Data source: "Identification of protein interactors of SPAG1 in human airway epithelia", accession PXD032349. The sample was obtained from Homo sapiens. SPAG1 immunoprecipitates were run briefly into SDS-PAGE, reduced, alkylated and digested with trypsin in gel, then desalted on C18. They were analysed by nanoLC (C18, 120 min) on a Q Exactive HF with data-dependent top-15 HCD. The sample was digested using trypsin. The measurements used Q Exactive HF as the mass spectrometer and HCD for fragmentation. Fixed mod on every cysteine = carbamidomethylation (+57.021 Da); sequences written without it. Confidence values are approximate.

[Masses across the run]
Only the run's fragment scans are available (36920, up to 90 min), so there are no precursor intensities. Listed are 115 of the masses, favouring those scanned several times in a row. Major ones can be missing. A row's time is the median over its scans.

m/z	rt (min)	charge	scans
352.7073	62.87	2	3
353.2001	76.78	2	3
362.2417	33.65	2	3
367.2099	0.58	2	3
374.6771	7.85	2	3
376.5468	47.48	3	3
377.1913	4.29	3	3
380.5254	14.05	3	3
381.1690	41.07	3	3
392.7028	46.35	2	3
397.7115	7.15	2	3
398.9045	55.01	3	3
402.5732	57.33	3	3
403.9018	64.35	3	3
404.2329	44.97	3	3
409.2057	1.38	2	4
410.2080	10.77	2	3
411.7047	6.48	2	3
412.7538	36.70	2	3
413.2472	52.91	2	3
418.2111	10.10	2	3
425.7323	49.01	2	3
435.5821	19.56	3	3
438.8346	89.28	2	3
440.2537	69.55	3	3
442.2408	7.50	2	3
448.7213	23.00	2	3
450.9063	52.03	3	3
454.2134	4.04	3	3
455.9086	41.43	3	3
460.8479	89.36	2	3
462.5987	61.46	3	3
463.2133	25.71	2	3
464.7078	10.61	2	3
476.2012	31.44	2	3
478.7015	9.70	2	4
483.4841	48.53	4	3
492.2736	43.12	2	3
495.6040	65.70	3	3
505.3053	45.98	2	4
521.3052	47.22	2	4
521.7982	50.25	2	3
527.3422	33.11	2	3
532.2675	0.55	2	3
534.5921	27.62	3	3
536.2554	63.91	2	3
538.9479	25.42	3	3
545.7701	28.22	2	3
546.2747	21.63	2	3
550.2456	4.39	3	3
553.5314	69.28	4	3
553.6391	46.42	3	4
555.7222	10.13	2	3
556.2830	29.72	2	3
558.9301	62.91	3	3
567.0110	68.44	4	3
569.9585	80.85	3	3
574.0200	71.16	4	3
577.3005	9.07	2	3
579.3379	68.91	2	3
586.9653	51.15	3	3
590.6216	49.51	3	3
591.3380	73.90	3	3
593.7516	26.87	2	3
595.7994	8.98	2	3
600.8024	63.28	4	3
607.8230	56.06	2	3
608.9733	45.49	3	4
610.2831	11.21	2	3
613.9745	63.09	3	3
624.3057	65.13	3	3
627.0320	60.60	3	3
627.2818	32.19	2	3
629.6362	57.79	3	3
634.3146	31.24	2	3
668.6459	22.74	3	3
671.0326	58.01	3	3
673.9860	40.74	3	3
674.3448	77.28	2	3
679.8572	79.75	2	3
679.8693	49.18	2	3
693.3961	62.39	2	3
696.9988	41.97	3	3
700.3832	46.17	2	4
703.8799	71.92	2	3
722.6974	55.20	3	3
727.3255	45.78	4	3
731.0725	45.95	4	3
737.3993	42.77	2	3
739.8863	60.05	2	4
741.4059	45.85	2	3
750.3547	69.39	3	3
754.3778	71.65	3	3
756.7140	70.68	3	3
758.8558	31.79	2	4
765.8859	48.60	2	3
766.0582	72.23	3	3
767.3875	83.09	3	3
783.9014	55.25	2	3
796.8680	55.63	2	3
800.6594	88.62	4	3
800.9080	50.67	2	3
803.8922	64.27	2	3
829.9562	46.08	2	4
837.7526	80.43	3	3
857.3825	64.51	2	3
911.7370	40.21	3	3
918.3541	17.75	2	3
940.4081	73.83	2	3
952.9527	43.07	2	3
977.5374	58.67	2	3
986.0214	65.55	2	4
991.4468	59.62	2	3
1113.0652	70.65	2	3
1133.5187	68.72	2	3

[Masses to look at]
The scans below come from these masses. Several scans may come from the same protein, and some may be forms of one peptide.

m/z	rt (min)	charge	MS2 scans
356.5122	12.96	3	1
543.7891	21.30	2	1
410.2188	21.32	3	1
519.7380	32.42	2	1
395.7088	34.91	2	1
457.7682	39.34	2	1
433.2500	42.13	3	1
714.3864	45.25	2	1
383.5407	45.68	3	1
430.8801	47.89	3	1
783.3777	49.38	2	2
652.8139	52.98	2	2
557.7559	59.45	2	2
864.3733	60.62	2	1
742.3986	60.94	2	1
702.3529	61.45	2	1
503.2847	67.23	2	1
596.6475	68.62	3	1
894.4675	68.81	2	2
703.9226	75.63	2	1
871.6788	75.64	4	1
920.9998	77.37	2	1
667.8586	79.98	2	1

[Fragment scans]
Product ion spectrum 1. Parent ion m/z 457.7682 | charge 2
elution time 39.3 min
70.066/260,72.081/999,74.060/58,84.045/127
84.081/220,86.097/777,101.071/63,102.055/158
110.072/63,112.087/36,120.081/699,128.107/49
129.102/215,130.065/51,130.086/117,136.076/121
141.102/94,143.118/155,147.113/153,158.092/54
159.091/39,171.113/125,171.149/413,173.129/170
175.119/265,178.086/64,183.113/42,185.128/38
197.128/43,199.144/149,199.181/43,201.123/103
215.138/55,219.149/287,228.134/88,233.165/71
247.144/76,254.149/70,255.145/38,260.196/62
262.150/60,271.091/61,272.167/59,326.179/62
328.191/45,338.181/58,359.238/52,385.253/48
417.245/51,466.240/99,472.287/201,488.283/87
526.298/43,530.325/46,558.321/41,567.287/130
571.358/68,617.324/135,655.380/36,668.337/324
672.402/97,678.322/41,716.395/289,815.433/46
Explained peaks: 175.119 -> y1 | 359.238 -> y3 | 488.283 -> y4 | 617.324 -> y5 | 716.395 -> y6 | 199.144 -> b2 | 158.092 -> y1-NH3 | 171.149 -> a2 | 72.081 -> imm. V | 84.045 -> imm. E-H2O | 86.097 -> imm. L/I | 102.055 -> imm. E | 112.087 -> imm. R-NH3
Best hit: VVVEELAR [0.98]
Source protein: Glutamate-rich protein 3 (ERICH3, Q5RHP9)

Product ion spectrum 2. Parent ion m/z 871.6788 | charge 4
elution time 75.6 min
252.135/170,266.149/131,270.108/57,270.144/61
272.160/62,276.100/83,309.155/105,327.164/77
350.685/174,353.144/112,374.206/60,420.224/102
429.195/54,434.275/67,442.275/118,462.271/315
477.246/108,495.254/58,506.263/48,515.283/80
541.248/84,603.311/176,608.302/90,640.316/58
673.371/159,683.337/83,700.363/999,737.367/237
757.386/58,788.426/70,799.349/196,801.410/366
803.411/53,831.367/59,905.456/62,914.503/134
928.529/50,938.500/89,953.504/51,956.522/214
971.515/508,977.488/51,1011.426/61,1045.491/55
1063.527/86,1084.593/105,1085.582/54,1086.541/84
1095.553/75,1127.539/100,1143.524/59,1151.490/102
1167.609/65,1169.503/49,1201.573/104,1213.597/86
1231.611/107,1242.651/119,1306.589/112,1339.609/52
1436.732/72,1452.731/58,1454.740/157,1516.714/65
Explained peaks: 506.263 -> y4 | 603.311 -> y5 | 700.363 -> y6 | 350.685 -> y6 2+ | 801.410 -> y7 | 914.503 -> y8 | 971.515 -> y9 | 1084.593 -> y10 | 1242.651 -> y12 | 1454.740 -> y14 | 276.100 -> b3 | 541.248 -> b6 | 737.367 -> b8 | 905.456 -> b10 | 1063.527 -> b12 | 1231.611 -> b14 | 683.337 -> y6-NH3 | 953.504 -> y9-H2O | 1436.732 -> y14-H2O | 309.155 -> b4-CH4SO | 477.246 -> b6-CH4SO | 673.371 -> b8-CH4SO | 1167.609 -> b14-CH4SO | 1213.597 -> b14-H2O | 252.135 -> internal PPG | 266.149 -> internal PPA | 270.108 -> internal PDG | 270.144 -> internal TPA | 272.160 -> internal GTL | 327.164 -> internal PAGT | 420.224 -> internal PAPPG | 429.195 -> internal PTTE | 462.271 -> internal PPAPV | 495.254 -> internal PAGTPA
Best hit: GAM[Oxidation]PPAPVPAGTPAPPGPATMM[Oxidation]PDGTLGLTPPTTER [0.50] or GAM[Oxidation]PPAPVPAGTPAPPGPATM[Oxidation]MPDGTLGLTPPTTER [0.40]
Same sequence; the site is what is uncertain.
Source protein: Non-POU domain-containing octamer-binding protein (NONO, Q15233)

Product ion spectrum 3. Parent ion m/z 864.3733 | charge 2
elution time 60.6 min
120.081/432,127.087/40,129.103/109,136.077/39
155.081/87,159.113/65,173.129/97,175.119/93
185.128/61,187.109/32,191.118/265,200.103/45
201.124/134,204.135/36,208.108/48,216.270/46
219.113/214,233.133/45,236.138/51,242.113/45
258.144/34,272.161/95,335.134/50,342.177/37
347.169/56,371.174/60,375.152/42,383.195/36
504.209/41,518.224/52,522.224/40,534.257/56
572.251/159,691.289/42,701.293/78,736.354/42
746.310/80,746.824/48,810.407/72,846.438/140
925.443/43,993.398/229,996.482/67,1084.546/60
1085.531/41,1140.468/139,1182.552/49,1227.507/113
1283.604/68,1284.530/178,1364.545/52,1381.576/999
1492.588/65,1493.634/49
Explained peaks: 175.119 -> y1 | 572.251 -> y4 | 701.293 -> y5 | 993.398 -> y7 | 1140.468 -> y8 | 1227.507 -> y9 | 1284.530 -> y10 | 1381.576 -> y11 | 691.289 -> y11 2+ | 219.113 -> b2 | 347.169 -> b3 | 1364.545 -> y11-NH3 | 746.310 -> y12-H2O 2+ | 191.118 -> a2 | 127.087 -> internal PG-CO | 155.081 -> internal PG | 200.103 -> internal AQ | 242.113 -> internal PGS | 518.224 -> internal PGSFE | 120.081 -> imm. F | 136.077 -> imm. Y
Best hit: FAQPGSFEYEYAM[Dioxidation]R [0.85]
Source protein: Non-POU domain-containing octamer-binding protein (NONO, Q15233)

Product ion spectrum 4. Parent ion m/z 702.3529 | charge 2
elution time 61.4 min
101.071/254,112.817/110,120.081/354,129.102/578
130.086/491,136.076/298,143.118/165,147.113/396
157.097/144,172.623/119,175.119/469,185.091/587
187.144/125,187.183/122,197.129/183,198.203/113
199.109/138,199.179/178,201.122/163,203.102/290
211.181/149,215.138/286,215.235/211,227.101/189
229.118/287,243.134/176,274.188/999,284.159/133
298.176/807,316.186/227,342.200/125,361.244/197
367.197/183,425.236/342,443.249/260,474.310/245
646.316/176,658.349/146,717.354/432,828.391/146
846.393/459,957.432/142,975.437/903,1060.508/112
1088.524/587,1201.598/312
Explained peaks: 175.119 -> y1 | 274.188 -> y2 | 646.316 -> y5 | 717.354 -> y6 | 846.393 -> y7 | 975.437 -> y8 | 1088.524 -> y9 | 1201.598 -> y10 | 203.102 -> b2 | 316.186 -> b3 | 828.391 -> y7-H2O | 957.432 -> y8-H2O | 185.091 -> b2-H2O | 298.176 -> b3-H2O | 187.144 -> internal TL-CO | 197.129 -> internal TL-H2O | 215.138 -> internal TL | 243.134 -> internal LE | 101.071 -> imm. Q
Best hit: TTLLEEAQEDVR [0.99]
Source protein: Cilia- and flagella-associated protein 57 (CFAP57, Q96MR6)

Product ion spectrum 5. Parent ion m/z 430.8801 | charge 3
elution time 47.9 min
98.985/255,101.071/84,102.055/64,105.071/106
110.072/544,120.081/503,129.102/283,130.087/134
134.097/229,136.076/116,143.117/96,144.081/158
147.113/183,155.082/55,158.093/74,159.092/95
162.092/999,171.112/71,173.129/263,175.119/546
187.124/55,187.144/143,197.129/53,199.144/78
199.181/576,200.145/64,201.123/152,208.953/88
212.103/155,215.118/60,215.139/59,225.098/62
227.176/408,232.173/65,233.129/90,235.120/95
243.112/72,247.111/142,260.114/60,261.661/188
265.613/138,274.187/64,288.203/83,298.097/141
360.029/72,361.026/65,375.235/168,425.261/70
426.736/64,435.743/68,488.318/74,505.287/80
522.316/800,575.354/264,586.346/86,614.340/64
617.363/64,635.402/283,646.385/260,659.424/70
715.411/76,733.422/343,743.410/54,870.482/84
Explained peaks: 175.119 -> y1 | 274.187 -> y2 | 375.235 -> y3 | 488.318 -> y4 | 575.354 -> y5 | 646.385 -> y6 | 733.422 -> y7 | 870.482 -> y8 | 435.743 -> y8 2+ | 158.093 -> y1-NH3 | 715.411 -> y7-H2O | 426.736 -> y8-H2O 2+ | 243.112 -> b2-H2O | 162.092 -> a1 | 233.129 -> a2 | 110.072 -> imm. H | 120.081 -> imm. F
Best hit: [Acetyl]-FACHSASLTVR [0.85]
Source protein: Non-POU domain-containing octamer-binding protein (NONO, Q15233)

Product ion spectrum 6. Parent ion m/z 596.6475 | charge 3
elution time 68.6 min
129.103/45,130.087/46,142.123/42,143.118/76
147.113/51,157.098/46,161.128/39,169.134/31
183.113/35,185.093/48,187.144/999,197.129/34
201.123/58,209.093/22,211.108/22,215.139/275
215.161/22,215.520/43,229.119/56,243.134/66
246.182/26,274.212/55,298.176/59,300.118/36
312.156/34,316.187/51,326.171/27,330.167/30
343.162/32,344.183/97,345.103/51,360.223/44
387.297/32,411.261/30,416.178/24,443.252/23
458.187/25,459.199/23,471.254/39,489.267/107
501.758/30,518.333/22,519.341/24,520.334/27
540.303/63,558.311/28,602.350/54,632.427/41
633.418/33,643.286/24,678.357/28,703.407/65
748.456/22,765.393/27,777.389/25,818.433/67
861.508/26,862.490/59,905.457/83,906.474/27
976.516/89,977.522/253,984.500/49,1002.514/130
Explained peaks: 147.113 -> y1 | 246.182 -> y2 | 360.223 -> y3 | 489.267 -> y4 | 602.350 -> y5 | 703.407 -> y6 | 818.433 -> y7 | 905.457 -> y8 | 1002.514 -> y9 | 501.758 -> y9 2+ | 215.139 -> b2 | 316.187 -> b3 | 558.311 -> b5 | 129.103 -> y1-H2O | 130.087 -> y1-NH3 | 471.254 -> y4-H2O | 984.500 -> y9-H2O | 197.129 -> b2-H2O | 298.176 -> b3-H2O | 411.261 -> b4-H2O | 540.303 -> b5-H2O | 187.144 -> a2 | 157.098 -> internal PS-CO | 185.093 -> internal PS | 201.123 -> internal EV-CO | 211.108 -> internal EV-H2O | 229.119 -> internal EV | 243.134 -> internal LE | 300.118 -> internal PSD | 312.156 -> internal DTI-H2O | 326.171 -> internal VEP | 330.167 -> internal DTI | 343.162 -> internal ENV | 344.183 -> internal TLE | 443.252 -> internal TLEV
Best hit: TITLEVEPSDTIENVK [0.99]
Source protein: Ubiquitin-ribosomal protein eS31 fusion protein (RPS27A, P62979) (or a close relative)

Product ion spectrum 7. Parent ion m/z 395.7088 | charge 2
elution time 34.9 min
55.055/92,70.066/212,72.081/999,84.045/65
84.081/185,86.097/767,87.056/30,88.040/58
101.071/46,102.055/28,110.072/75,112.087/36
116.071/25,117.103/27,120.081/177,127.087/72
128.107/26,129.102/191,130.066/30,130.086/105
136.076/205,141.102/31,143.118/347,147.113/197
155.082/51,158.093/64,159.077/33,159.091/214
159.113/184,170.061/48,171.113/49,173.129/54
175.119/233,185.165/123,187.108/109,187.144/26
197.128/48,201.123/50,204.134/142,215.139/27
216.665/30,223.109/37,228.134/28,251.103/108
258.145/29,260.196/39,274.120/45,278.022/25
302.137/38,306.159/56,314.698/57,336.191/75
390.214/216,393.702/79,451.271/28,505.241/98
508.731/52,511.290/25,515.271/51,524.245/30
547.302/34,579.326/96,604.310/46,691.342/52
Explained peaks: 147.113 -> y1 | 204.134 -> y2 | 390.214 -> y3 | 505.241 -> y4 | 604.310 -> y5 | 691.342 -> y6 | 187.108 -> b2 | 129.102 -> y1-H2O | 130.086 -> y1-NH3 | 159.113 -> a2 | 302.137 -> internal SVD | 72.081 -> imm. V | 84.081 -> imm. K-NH3 | 88.040 -> imm. D | 159.091 -> imm. W
Best hit: VSVDWGK [0.99]
Source protein: Toll-like receptor 5 (TLR5, O60602)

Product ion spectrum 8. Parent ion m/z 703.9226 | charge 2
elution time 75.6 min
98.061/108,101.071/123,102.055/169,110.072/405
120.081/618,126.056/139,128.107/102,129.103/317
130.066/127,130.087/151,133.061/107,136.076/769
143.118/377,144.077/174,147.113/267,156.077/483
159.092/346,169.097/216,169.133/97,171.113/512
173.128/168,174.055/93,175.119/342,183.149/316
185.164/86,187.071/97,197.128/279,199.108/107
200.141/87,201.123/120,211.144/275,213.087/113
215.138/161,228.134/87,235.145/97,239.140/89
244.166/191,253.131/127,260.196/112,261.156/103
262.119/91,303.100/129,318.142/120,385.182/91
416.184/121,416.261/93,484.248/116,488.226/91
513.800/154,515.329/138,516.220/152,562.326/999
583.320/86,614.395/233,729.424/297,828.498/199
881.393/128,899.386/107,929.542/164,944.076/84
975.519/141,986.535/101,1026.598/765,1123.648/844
Explained peaks: 175.119 -> y1 | 416.261 -> y4 | 515.329 -> y5 | 614.395 -> y6 | 729.424 -> y7 | 828.498 -> y8 | 929.542 -> y9 | 1026.598 -> y10 | 513.800 -> y10 2+ | 1123.648 -> y11 | 562.326 -> y11 2+ | 171.113 -> b2 | 143.118 -> a2
Best hit: AVLPPTVDVVALGR [0.99]
Source protein: NHS-like protein 3 (NHSL3, Q9P206)

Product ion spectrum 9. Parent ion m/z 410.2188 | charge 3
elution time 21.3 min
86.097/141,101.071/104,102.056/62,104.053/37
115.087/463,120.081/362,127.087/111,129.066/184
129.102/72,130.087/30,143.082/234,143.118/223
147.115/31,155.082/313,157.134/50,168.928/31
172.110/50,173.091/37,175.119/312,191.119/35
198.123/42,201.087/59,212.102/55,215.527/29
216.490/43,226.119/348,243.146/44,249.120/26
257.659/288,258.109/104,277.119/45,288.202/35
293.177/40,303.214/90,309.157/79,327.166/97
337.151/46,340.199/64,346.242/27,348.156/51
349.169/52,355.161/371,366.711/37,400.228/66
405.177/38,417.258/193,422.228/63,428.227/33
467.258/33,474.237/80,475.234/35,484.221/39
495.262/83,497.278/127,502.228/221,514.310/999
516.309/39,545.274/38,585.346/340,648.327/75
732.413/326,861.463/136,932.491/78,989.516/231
Explained peaks: 175.119 -> y1 | 303.214 -> y2 | 417.258 -> y3 | 514.310 -> y4 | 257.659 -> y4 2+ | 585.346 -> y5 | 293.177 -> y5 2+ | 732.413 -> y6 | 366.711 -> y6 2+ | 861.463 -> y7 | 932.491 -> y8 | 989.516 -> y9 | 495.262 -> y9 2+ | 143.082 -> b2 | 400.228 -> y3-NH3 | 422.228 -> y7-H2O 2+ | 115.087 -> a2 | 101.071 -> internal GA-CO | 127.087 -> internal PG-CO | 129.066 -> internal GA | 155.082 -> internal PG | 173.091 -> internal AE-CO | 201.087 -> internal AE | 212.102 -> internal PN | 226.119 -> internal APG | 243.146 -> internal NK | 258.109 -> internal GAE | 277.119 -> internal EF | 340.199 -> internal PNK | 348.156 -> internal AEF | 355.161 -> internal PGAE | 405.177 -> internal GAEF | 502.228 -> internal PGAEF | 102.056 -> imm. E | 120.081 -> imm. F
Best hit: AAPGAEFAPNKR [0.99]
Source protein: Non-POU domain-containing octamer-binding protein (NONO, Q15233)

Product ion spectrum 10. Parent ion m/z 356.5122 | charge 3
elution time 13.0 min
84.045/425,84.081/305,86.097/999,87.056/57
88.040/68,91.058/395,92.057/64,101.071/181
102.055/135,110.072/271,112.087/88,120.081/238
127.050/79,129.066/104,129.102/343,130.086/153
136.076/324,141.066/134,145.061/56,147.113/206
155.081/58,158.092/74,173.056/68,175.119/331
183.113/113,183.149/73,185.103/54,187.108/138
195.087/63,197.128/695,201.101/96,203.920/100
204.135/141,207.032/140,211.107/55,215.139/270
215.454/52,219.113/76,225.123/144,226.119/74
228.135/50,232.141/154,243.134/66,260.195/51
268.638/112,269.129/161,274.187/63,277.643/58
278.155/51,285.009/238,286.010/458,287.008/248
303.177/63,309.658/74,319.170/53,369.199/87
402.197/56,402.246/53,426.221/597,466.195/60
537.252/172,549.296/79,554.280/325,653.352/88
Explained peaks: 175.119 -> y1 | 232.141 -> y2 | 369.199 -> y3 | 185.103 -> y3 2+ | 426.221 -> y4 | 554.280 -> y5 | 277.643 -> y5 2+ | 653.352 -> y6 | 243.134 -> b2 | 158.092 -> y1-NH3 | 537.252 -> y5-NH3 | 269.129 -> y5-NH3 2+ | 225.123 -> b2-H2O | 102.055 -> a1 | 215.139 -> a2 | 84.045 -> imm. E-H2O | 86.097 -> imm. L/I | 88.040 -> imm. D | 101.071 -> imm. Q | 110.072 -> imm. H | 112.087 -> imm. R-NH3
Best hit: ELGDVQGHGR [0.99]
Source protein: Cytospin-B (SPECC1, Q5M775)

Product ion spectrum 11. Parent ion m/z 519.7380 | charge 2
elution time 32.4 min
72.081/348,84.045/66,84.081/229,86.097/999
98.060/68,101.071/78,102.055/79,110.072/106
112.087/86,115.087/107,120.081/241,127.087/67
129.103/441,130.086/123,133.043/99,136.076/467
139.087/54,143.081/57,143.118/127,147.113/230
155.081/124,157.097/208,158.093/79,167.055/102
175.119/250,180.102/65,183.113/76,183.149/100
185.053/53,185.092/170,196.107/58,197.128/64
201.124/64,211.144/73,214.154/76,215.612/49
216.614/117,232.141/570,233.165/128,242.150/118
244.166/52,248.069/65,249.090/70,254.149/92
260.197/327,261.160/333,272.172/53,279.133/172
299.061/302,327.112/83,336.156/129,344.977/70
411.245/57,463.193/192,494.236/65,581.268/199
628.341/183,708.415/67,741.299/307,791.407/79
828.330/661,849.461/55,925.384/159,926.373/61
Explained peaks: 175.119 -> y1 | 232.141 -> y2 | 494.236 -> y4 | 581.268 -> y5 | 741.299 -> y6 | 828.330 -> y7 | 925.384 -> y8 | 463.193 -> y8 2+ | 211.144 -> b2 | 158.093 -> y1-NH3 | 183.149 -> a2 | 86.097 -> imm. L/I | 112.087 -> imm. R-NH3 | 120.081 -> imm. F | 133.043 -> imm. C(cam)
Best hit: IPSCSFDGR [0.99]
Source protein: Toll-like receptor 5 (TLR5, O60602)

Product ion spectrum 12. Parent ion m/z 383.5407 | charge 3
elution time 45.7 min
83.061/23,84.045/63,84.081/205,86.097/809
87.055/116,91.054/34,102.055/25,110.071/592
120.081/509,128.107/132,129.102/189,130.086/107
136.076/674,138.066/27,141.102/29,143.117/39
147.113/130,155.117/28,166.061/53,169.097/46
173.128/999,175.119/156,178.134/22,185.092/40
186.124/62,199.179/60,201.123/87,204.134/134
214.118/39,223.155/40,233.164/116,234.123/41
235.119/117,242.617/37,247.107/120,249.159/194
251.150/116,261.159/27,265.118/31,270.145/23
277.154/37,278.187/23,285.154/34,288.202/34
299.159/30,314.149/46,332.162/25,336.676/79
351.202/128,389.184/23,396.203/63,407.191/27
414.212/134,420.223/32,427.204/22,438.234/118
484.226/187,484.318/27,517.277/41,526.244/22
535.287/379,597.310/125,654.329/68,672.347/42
Explained peaks: 147.113 -> y1 | 204.134 -> y2 | 351.202 -> y3 | 438.234 -> y4 | 535.287 -> y5 | 672.347 -> y6 | 336.676 -> y6 2+ | 201.123 -> b2 | 129.102 -> y1-H2O | 130.086 -> y1-NH3 | 186.124 -> y2-H2O | 420.223 -> y4-H2O | 517.277 -> y5-H2O | 654.329 -> y6-H2O | 173.128 -> a2 | 185.092 -> internal PS | 223.155 -> internal LH-CO | 235.119 -> internal HP | 249.159 -> internal LY-CO | 251.150 -> internal LH | 277.154 -> internal LY | 314.149 -> internal PSF-H2O | 332.162 -> internal PSF | 389.184 -> internal PSFG | 414.212 -> internal YLH | 84.081 -> imm. K-NH3 | 86.097 -> imm. L/I | 110.071 -> imm. H | 120.081 -> imm. F | 136.076 -> imm. Y
Best hit: SLYLHPSFGK [0.99]
Source protein: Toll-like receptor 5 (TLR5, O60602)

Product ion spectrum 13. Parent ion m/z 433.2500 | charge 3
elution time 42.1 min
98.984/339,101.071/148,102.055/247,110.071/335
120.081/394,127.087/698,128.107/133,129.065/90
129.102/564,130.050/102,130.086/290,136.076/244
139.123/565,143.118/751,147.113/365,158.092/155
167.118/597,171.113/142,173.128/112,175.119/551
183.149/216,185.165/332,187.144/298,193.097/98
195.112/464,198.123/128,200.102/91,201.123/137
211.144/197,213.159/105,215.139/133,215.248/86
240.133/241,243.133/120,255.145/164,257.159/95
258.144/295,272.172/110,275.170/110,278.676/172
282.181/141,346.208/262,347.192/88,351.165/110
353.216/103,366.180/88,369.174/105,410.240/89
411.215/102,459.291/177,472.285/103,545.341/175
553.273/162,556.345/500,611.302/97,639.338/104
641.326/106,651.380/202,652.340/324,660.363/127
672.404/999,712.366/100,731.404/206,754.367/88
Explained peaks: 147.113 -> y1 | 275.170 -> y2 | 346.208 -> y3 | 459.291 -> y4 | 556.345 -> y5 | 278.676 -> y5 2+ | 258.144 -> b2 | 129.102 -> y1-H2O | 130.086 -> y1-NH3 | 257.159 -> y2-H2O | 240.133 -> b2-H2O | 353.216 -> b3-H2O | 611.302 -> b5-H2O | 102.055 -> a1 | 101.071 -> imm. Q
Best hit: EKLEELPLAQK [0.99]
Source protein: Cytoplasmic dynein 2 intermediate chain 1 (DYNC2I1, Q8WVS4)

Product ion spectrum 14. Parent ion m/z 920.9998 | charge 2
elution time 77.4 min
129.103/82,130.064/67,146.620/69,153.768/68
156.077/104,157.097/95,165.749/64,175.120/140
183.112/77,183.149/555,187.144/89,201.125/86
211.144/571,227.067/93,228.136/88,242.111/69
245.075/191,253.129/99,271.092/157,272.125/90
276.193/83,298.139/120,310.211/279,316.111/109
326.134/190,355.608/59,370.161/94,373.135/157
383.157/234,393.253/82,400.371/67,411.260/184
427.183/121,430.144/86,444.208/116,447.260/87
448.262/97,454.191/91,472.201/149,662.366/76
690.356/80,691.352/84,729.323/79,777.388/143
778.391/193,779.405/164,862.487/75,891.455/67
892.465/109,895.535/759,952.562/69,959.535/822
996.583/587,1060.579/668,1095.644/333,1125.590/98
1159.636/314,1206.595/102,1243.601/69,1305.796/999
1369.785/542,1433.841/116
Explained peaks: 175.120 -> y1 | 662.366 -> y5 | 862.487 -> y7 | 959.535 -> y8 | 1060.579 -> y9 | 1159.636 -> y10 | 1369.785 -> y12 | 245.075 -> b2 | 472.201 -> b5 | 895.535 -> y8-CH4SO | 996.583 -> y9-CH4SO | 1095.644 -> y10-CH4SO | 1433.841 -> y14-CH4SO | 227.067 -> b2-H2O | 326.134 -> b3-H2O | 383.157 -> b4-H2O | 454.191 -> b5-H2O | 444.208 -> a5 | 228.136 -> internal VGA | 272.125 -> internal DVG | 310.211 -> internal PLV | 411.260 -> internal PLVT
Best hit: EDVGAPLVTPSLLQM[Oxidation]VR [0.99]
Source protein: NHS-like protein 3 (NHSL3, Q9P206)

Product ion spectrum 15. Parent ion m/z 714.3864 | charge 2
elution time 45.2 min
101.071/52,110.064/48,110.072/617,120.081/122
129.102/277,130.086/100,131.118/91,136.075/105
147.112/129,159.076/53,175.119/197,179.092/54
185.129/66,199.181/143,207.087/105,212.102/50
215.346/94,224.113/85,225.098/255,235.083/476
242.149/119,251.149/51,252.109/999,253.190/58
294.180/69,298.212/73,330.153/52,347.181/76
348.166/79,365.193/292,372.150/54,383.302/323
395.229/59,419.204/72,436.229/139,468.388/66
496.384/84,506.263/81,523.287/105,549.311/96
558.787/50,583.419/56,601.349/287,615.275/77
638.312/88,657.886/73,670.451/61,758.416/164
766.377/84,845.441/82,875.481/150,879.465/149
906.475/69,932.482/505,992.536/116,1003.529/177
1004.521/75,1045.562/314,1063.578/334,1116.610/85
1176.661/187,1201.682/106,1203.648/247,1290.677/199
Explained peaks: 147.112 -> y1 | 294.180 -> y2 | 395.229 -> y3 | 523.287 -> y4 | 638.312 -> y5 | 766.377 -> y6 | 879.465 -> y7 | 992.536 -> y8 | 1063.578 -> y9 | 1176.661 -> y10 | 252.109 -> b2 | 365.193 -> b3 | 436.229 -> b4 | 549.311 -> b5 | 129.102 -> y1-H2O | 130.086 -> y1-NH3 | 506.263 -> y4-NH3 | 1045.562 -> y9-H2O | 235.083 -> b2-NH3 | 347.181 -> b3-H2O | 348.166 -> b3-NH3 | 419.204 -> b4-NH3 | 558.787 -> b10-H2O 2+ | 224.113 -> a2 | 185.129 -> internal IA | 242.149 -> internal IQ | 251.149 -> internal HI | 298.212 -> internal IAI | 372.150 -> internal QDQ | 101.071 -> imm. Q | 110.072 -> imm. H | 120.081 -> imm. F
Best hit: NHIAIIQDQTFK [0.99]
Source protein: Toll-like receptor 5 (TLR5, O60602)

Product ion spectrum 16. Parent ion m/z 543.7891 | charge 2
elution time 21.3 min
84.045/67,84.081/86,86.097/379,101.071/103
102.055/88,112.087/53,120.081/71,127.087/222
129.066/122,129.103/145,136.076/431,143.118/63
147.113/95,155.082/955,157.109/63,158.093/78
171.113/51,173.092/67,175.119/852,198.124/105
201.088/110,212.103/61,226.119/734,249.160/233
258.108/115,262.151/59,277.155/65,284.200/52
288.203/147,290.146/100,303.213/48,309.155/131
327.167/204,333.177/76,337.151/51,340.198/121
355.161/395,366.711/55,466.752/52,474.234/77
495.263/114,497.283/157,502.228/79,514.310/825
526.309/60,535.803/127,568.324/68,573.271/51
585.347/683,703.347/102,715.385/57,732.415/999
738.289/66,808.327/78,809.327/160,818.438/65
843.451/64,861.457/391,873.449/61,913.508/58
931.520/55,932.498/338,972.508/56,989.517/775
Against scan 9, the neutral mass is about 142.07 Da lighter. Recurring here: that scan's y4, y5, y6, y6 2+, y7, y8, y9 and y9 2+.
Explained peaks: 175.119 -> y1 | 303.213 -> y2 | 514.310 -> y4 | 585.347 -> y5 | 732.415 -> y6 | 366.711 -> y6 2+ | 861.457 -> y7 | 932.498 -> y8 | 466.752 -> y8 2+ | 989.517 -> y9 | 495.263 -> y9 2+ | 155.082 -> b2 | 226.119 -> b3 | 355.161 -> b4 | 502.228 -> b5 | 573.271 -> b6 | 157.109 -> y1-H2O | 158.093 -> y1-NH3 | 497.283 -> y4-NH3 | 568.324 -> y5-NH3 | 715.385 -> y6-NH3 | 843.451 -> y7-H2O | 337.151 -> b4-H2O | 127.087 -> a2 | 198.124 -> a3 | 327.167 -> a4 | 474.234 -> a5 | 101.071 -> internal GA-CO | 129.066 -> internal GA | 173.092 -> internal AE-CO | 201.088 -> internal AE | 212.103 -> internal PN | 258.108 -> internal GAE | 340.198 -> internal PNK | 84.045 -> imm. E-H2O | 84.081 -> imm. K-NH3 | 102.055 -> imm. E | 112.087 -> imm. R-NH3 | 120.081 -> imm. F
Best hit: PGAEFAPNKR [0.99]
Source protein: Non-POU domain-containing octamer-binding protein (NONO, Q15233)

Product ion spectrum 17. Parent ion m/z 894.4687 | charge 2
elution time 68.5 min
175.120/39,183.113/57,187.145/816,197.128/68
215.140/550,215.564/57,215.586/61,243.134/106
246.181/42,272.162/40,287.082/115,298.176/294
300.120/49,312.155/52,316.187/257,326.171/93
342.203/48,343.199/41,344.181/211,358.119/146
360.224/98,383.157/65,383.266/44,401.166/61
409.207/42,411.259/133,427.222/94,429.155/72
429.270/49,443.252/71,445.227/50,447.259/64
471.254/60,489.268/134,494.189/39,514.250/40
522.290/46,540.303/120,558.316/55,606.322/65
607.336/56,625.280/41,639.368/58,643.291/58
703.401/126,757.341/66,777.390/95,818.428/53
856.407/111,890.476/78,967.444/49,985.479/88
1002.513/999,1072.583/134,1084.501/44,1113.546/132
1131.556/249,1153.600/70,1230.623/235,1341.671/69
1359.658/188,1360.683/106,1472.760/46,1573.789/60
Same neutral mass as scan 6, in a different charge state and at about the same time. Recurring here: that scan's b3, b5, y2, y3, y4, y6, y7 and y9.
Explained peaks: 246.181 -> y2 | 360.224 -> y3 | 489.268 -> y4 | 703.401 -> y6 | 818.428 -> y7 | 1002.513 -> y9 | 1131.556 -> y10 | 1230.623 -> y11 | 1359.658 -> y12 | 1472.760 -> y13 | 1573.789 -> y14 | 215.140 -> b2 | 316.187 -> b3 | 429.270 -> b4 | 558.316 -> b5 | 343.199 -> y3-NH3 | 471.254 -> y4-H2O | 985.479 -> y9-NH3 | 1113.546 -> y10-H2O | 197.128 -> b2-H2O | 298.176 -> b3-H2O | 411.259 -> b4-H2O | 540.303 -> b5-H2O | 639.368 -> b6-H2O | 187.145 -> a2 | 243.134 -> internal LE | 300.120 -> internal PSD | 326.171 -> internal VEP | 342.203 -> internal LEV | 344.181 -> internal TLE | 401.166 -> internal PSDT | 443.252 -> internal TLEV | 514.250 -> internal PSDTI | 643.291 -> internal PSDTIE
Best hit: TITLEVEPSDTIENVK [0.99]
Source protein: Ubiquitin-ribosomal protein eS31 fusion protein (RPS27A, P62979) (or a close relative)

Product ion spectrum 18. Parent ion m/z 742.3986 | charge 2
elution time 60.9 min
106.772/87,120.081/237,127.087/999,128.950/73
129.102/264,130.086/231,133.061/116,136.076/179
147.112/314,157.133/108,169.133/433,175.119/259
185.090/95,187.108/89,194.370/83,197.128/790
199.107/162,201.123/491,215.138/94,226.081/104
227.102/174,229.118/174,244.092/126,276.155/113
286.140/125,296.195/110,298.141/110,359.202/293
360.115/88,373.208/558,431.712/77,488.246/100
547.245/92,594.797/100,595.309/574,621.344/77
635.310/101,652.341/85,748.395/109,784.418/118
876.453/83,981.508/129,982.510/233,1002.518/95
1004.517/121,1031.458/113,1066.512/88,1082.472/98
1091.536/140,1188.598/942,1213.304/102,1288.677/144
Explained peaks: 175.119 -> y1 | 359.202 -> y3 | 488.246 -> y4 | 635.310 -> y5 | 748.395 -> y6 | 876.453 -> y7 | 1004.517 -> y8 | 1091.536 -> y9 | 1188.598 -> y10 | 594.797 -> y10 2+ | 197.128 -> b2 | 296.195 -> b3 | 169.133 -> a2 | 120.081 -> imm. F
Best hit: VPVPSQQLFEPSR [0.99]
Source protein: Phosphatidylinositol-3,5-bisphosphate 3-phosphatase MTMR3 (MTMR3, Q13615)

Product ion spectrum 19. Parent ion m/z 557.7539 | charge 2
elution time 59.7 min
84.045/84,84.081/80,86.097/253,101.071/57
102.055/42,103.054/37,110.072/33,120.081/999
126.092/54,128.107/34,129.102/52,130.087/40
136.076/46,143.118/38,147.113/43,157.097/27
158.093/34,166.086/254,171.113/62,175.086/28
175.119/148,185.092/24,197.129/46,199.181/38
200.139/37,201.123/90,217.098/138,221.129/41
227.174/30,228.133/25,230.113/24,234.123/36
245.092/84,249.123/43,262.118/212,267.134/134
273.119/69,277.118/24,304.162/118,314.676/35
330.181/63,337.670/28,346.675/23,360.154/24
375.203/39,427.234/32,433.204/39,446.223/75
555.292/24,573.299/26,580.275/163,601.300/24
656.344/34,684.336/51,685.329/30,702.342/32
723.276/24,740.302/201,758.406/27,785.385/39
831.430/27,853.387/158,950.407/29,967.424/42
Explained peaks: 175.119 -> y1 | 304.162 -> y2 | 433.204 -> y3 | 580.275 -> y4 | 740.302 -> y5 | 853.387 -> y6 | 967.424 -> y7 | 262.118 -> b2 | 375.203 -> b3 | 158.093 -> y1-NH3 | 723.276 -> y5-NH3 | 950.407 -> y7-NH3 | 245.092 -> b2-NH3 | 234.123 -> a2 | 200.139 -> internal NL-CO | 228.133 -> internal NL | 249.123 -> internal FE-CO | 277.118 -> internal FE | 84.045 -> imm. E-H2O | 86.097 -> imm. L/I | 102.055 -> imm. E | 120.081 -> imm. F
Best hit: FNLCFEER [0.99]
Source protein: Toll-like receptor 5 (TLR5, O60602)

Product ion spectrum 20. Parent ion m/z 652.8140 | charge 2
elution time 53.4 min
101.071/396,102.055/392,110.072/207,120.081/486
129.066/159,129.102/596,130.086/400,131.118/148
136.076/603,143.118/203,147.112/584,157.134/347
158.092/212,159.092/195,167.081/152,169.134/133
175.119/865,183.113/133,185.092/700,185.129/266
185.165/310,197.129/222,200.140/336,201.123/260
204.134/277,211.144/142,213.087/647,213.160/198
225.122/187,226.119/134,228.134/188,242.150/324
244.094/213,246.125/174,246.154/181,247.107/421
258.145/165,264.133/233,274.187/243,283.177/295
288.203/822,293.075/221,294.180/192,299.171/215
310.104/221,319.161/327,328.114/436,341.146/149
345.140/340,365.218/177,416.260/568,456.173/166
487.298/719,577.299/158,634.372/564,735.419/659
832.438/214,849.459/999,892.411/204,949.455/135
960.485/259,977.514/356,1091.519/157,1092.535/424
Explained peaks: 175.119 -> y1 | 246.154 -> y2 | 416.260 -> y4 | 487.298 -> y5 | 634.372 -> y6 | 735.419 -> y7 | 849.459 -> y8 | 977.514 -> y9 | 1092.535 -> y10 | 213.087 -> b2 | 328.114 -> b3 | 456.173 -> b4 | 158.092 -> y1-NH3 | 832.438 -> y8-NH3 | 960.485 -> y9-NH3 | 310.104 -> b3-H2O | 185.092 -> a2 | 129.066 -> internal AG | 157.134 -> internal LA-CO | 185.129 -> internal LA | 242.150 -> internal AGL | 244.094 -> internal DQ | 341.146 -> internal PDQ | 101.071 -> imm. Q | 120.081 -> imm. F
Best hit: DPDQNTFAGLAR [0.99]
Source protein: Toll-like receptor 5 (TLR5, O60602)

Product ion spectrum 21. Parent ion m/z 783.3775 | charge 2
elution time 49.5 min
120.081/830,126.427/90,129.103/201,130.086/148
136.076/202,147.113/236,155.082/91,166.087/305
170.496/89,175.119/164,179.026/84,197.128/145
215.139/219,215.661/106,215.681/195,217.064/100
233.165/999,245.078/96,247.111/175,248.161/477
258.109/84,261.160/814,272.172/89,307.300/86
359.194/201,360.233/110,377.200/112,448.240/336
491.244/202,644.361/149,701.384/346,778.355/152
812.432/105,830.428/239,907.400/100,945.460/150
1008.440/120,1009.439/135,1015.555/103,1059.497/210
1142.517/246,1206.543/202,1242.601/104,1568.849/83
Explained peaks: 147.113 -> y1 | 248.161 -> y2 | 377.200 -> y3 | 448.240 -> y4 | 644.361 -> y6 | 701.384 -> y7 | 830.428 -> y8 | 945.460 -> y9 | 1059.497 -> y10 | 1206.543 -> y11 | 261.160 -> b2 | 360.233 -> b3 | 129.103 -> y1-H2O | 130.086 -> y1-NH3 | 359.194 -> y3-H2O | 233.165 -> a2 | 155.082 -> internal GP | 197.128 -> internal PV | 245.078 -> internal DE | 247.111 -> internal VM[Oxidation] | 120.081 -> imm. F
Best hit: FLVM[Oxidation]NDEGPVAETK [0.99]
Source protein: Uroplakin-3b-like protein 1 (UPK3BL1, B0FP48)

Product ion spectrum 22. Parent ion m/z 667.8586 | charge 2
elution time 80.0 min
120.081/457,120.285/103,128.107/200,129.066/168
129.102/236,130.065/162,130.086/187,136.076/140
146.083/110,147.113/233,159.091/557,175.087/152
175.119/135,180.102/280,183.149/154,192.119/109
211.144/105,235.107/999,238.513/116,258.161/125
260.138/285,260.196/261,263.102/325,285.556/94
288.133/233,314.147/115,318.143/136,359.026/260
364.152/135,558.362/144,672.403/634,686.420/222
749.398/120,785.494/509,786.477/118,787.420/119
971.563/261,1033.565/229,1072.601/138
Explained peaks: 147.113 -> y1 | 260.196 -> y2 | 558.362 -> y5 | 686.420 -> y6 | 785.494 -> y7 | 971.563 -> y8 | 1072.601 -> y9 | 263.102 -> b2 | 364.152 -> b3 | 129.102 -> y1-H2O | 130.086 -> y1-NH3 | 235.107 -> a2 | 260.138 -> internal TW-CO | 288.133 -> internal TW | 314.147 -> internal QNA | 120.081 -> imm. F | 159.091 -> imm. W
Best hit: DFTWVQNALLK [0.99]
Source protein: Toll-like receptor 5 (TLR5, O60602)

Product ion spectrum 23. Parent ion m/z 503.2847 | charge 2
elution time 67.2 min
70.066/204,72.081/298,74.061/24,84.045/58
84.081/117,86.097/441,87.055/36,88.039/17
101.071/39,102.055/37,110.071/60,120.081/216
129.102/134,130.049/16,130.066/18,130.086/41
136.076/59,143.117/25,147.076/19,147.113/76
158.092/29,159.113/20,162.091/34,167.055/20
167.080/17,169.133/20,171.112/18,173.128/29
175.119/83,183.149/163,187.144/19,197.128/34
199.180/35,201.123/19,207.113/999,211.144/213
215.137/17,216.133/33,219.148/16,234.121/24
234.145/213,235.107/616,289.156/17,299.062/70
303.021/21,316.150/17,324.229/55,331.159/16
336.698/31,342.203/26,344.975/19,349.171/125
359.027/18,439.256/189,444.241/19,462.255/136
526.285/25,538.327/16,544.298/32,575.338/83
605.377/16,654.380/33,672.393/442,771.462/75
Explained peaks: 147.113 -> y1 | 234.145 -> y2 | 349.171 -> y3 | 462.255 -> y4 | 575.338 -> y5 | 672.393 -> y6 | 336.698 -> y6 2+ | 771.462 -> y7 | 235.107 -> b2 | 129.102 -> y1-H2O | 130.086 -> y1-NH3 | 216.133 -> y2-H2O | 331.159 -> y3-H2O | 444.241 -> y4-H2O | 654.380 -> y6-H2O | 207.113 -> a2 | 169.133 -> internal VP-CO | 183.149 -> internal PL-CO | 197.128 -> internal VP | 211.144 -> internal PL | 316.150 -> internal LDS | 324.229 -> internal PLL | 342.203 -> internal LLD | 439.256 -> internal PLLD | 526.285 -> internal PLLDS | 70.066 -> imm. P | 72.081 -> imm. V | 84.081 -> imm. K-NH3 | 86.097 -> imm. L/I | 88.039 -> imm. D | 120.081 -> imm. F
Best hit: SFVPLLDSK [0.99]
Source protein: Cytoplasmic dynein 2 intermediate chain 1 (DYNC2I1, Q8WVS4)

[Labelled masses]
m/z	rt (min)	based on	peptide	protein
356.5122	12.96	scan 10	ELGDVQGHGR	SPECC1
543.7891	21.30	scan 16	PGAEFAPNKR	NONO
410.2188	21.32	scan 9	AAPGAEFAPNKR	NONO
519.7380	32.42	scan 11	IPSCSFDGR	TLR5
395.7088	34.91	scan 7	VSVDWGK	TLR5
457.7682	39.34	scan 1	VVVEELAR	ERICH3
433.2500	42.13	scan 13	EKLEELPLAQK	DYNC2I1
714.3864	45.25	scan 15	NHIAIIQDQTFK	TLR5
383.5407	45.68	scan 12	SLYLHPSFGK	TLR5
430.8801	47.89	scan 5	[Acetyl]-FACHSASLTVR	NONO
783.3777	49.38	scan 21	FLVM[Oxidation]NDEGPVAETK	UPK3BL1
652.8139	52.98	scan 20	DPDQNTFAGLAR	TLR5
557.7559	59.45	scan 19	FNLCFEER	TLR5
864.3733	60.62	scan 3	FAQPGSFEYEYAM[Dioxidation]R	NONO
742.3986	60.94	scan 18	VPVPSQQLFEPSR	MTMR3
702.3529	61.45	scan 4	TTLLEEAQEDVR	CFAP57
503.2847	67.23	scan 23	SFVPLLDSK	DYNC2I1
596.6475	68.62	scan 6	TITLEVEPSDTIENVK	RPS27A (or a close relative)
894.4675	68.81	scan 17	TITLEVEPSDTIENVK	RPS27A (or a close relative)
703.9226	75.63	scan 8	AVLPPTVDVVALGR	NHSL3
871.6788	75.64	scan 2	GAM[Oxidation]PPAPVPAGTPAPPGPATMM[Oxidation]PDGTLGLTPPTTER (site uncertain)	NONO
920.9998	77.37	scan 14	EDVGAPLVTPSLLQM[Oxidation]VR	NHSL3
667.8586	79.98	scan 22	DFTWVQNALLK	TLR5

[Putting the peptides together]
- Scans 2, 3, 5, 9 and 16: 5 peptides of Non-POU domain-containing octamer-binding protein (NONO, Q15233). These scans cover residues 143-153, 257-270, 399-434 and 457-468 of its 471 residues.
- Scans 7, 11, 12, 15, 19, 20 and 22: 7 peptides of Toll-like receptor 5 (TLR5, O60602). These scans cover residues 21-29, 159-168, 212-218, 276-287, 370-381, 703-713 and 725-732 of its 858 residues.
- Scans 8 and 14: 2 peptides of NHS-like protein 3 (NHSL3, Q9P206). These scans cover residues 299-312 and 813-829 of its 1035 residues.
- Scans 13 and 23: 2 peptides of Cytoplasmic dynein 2 intermediate chain 1 (DYNC2I1, Q8WVS4). These scans cover residues 403-413 and 667-675 of its 1066 residues.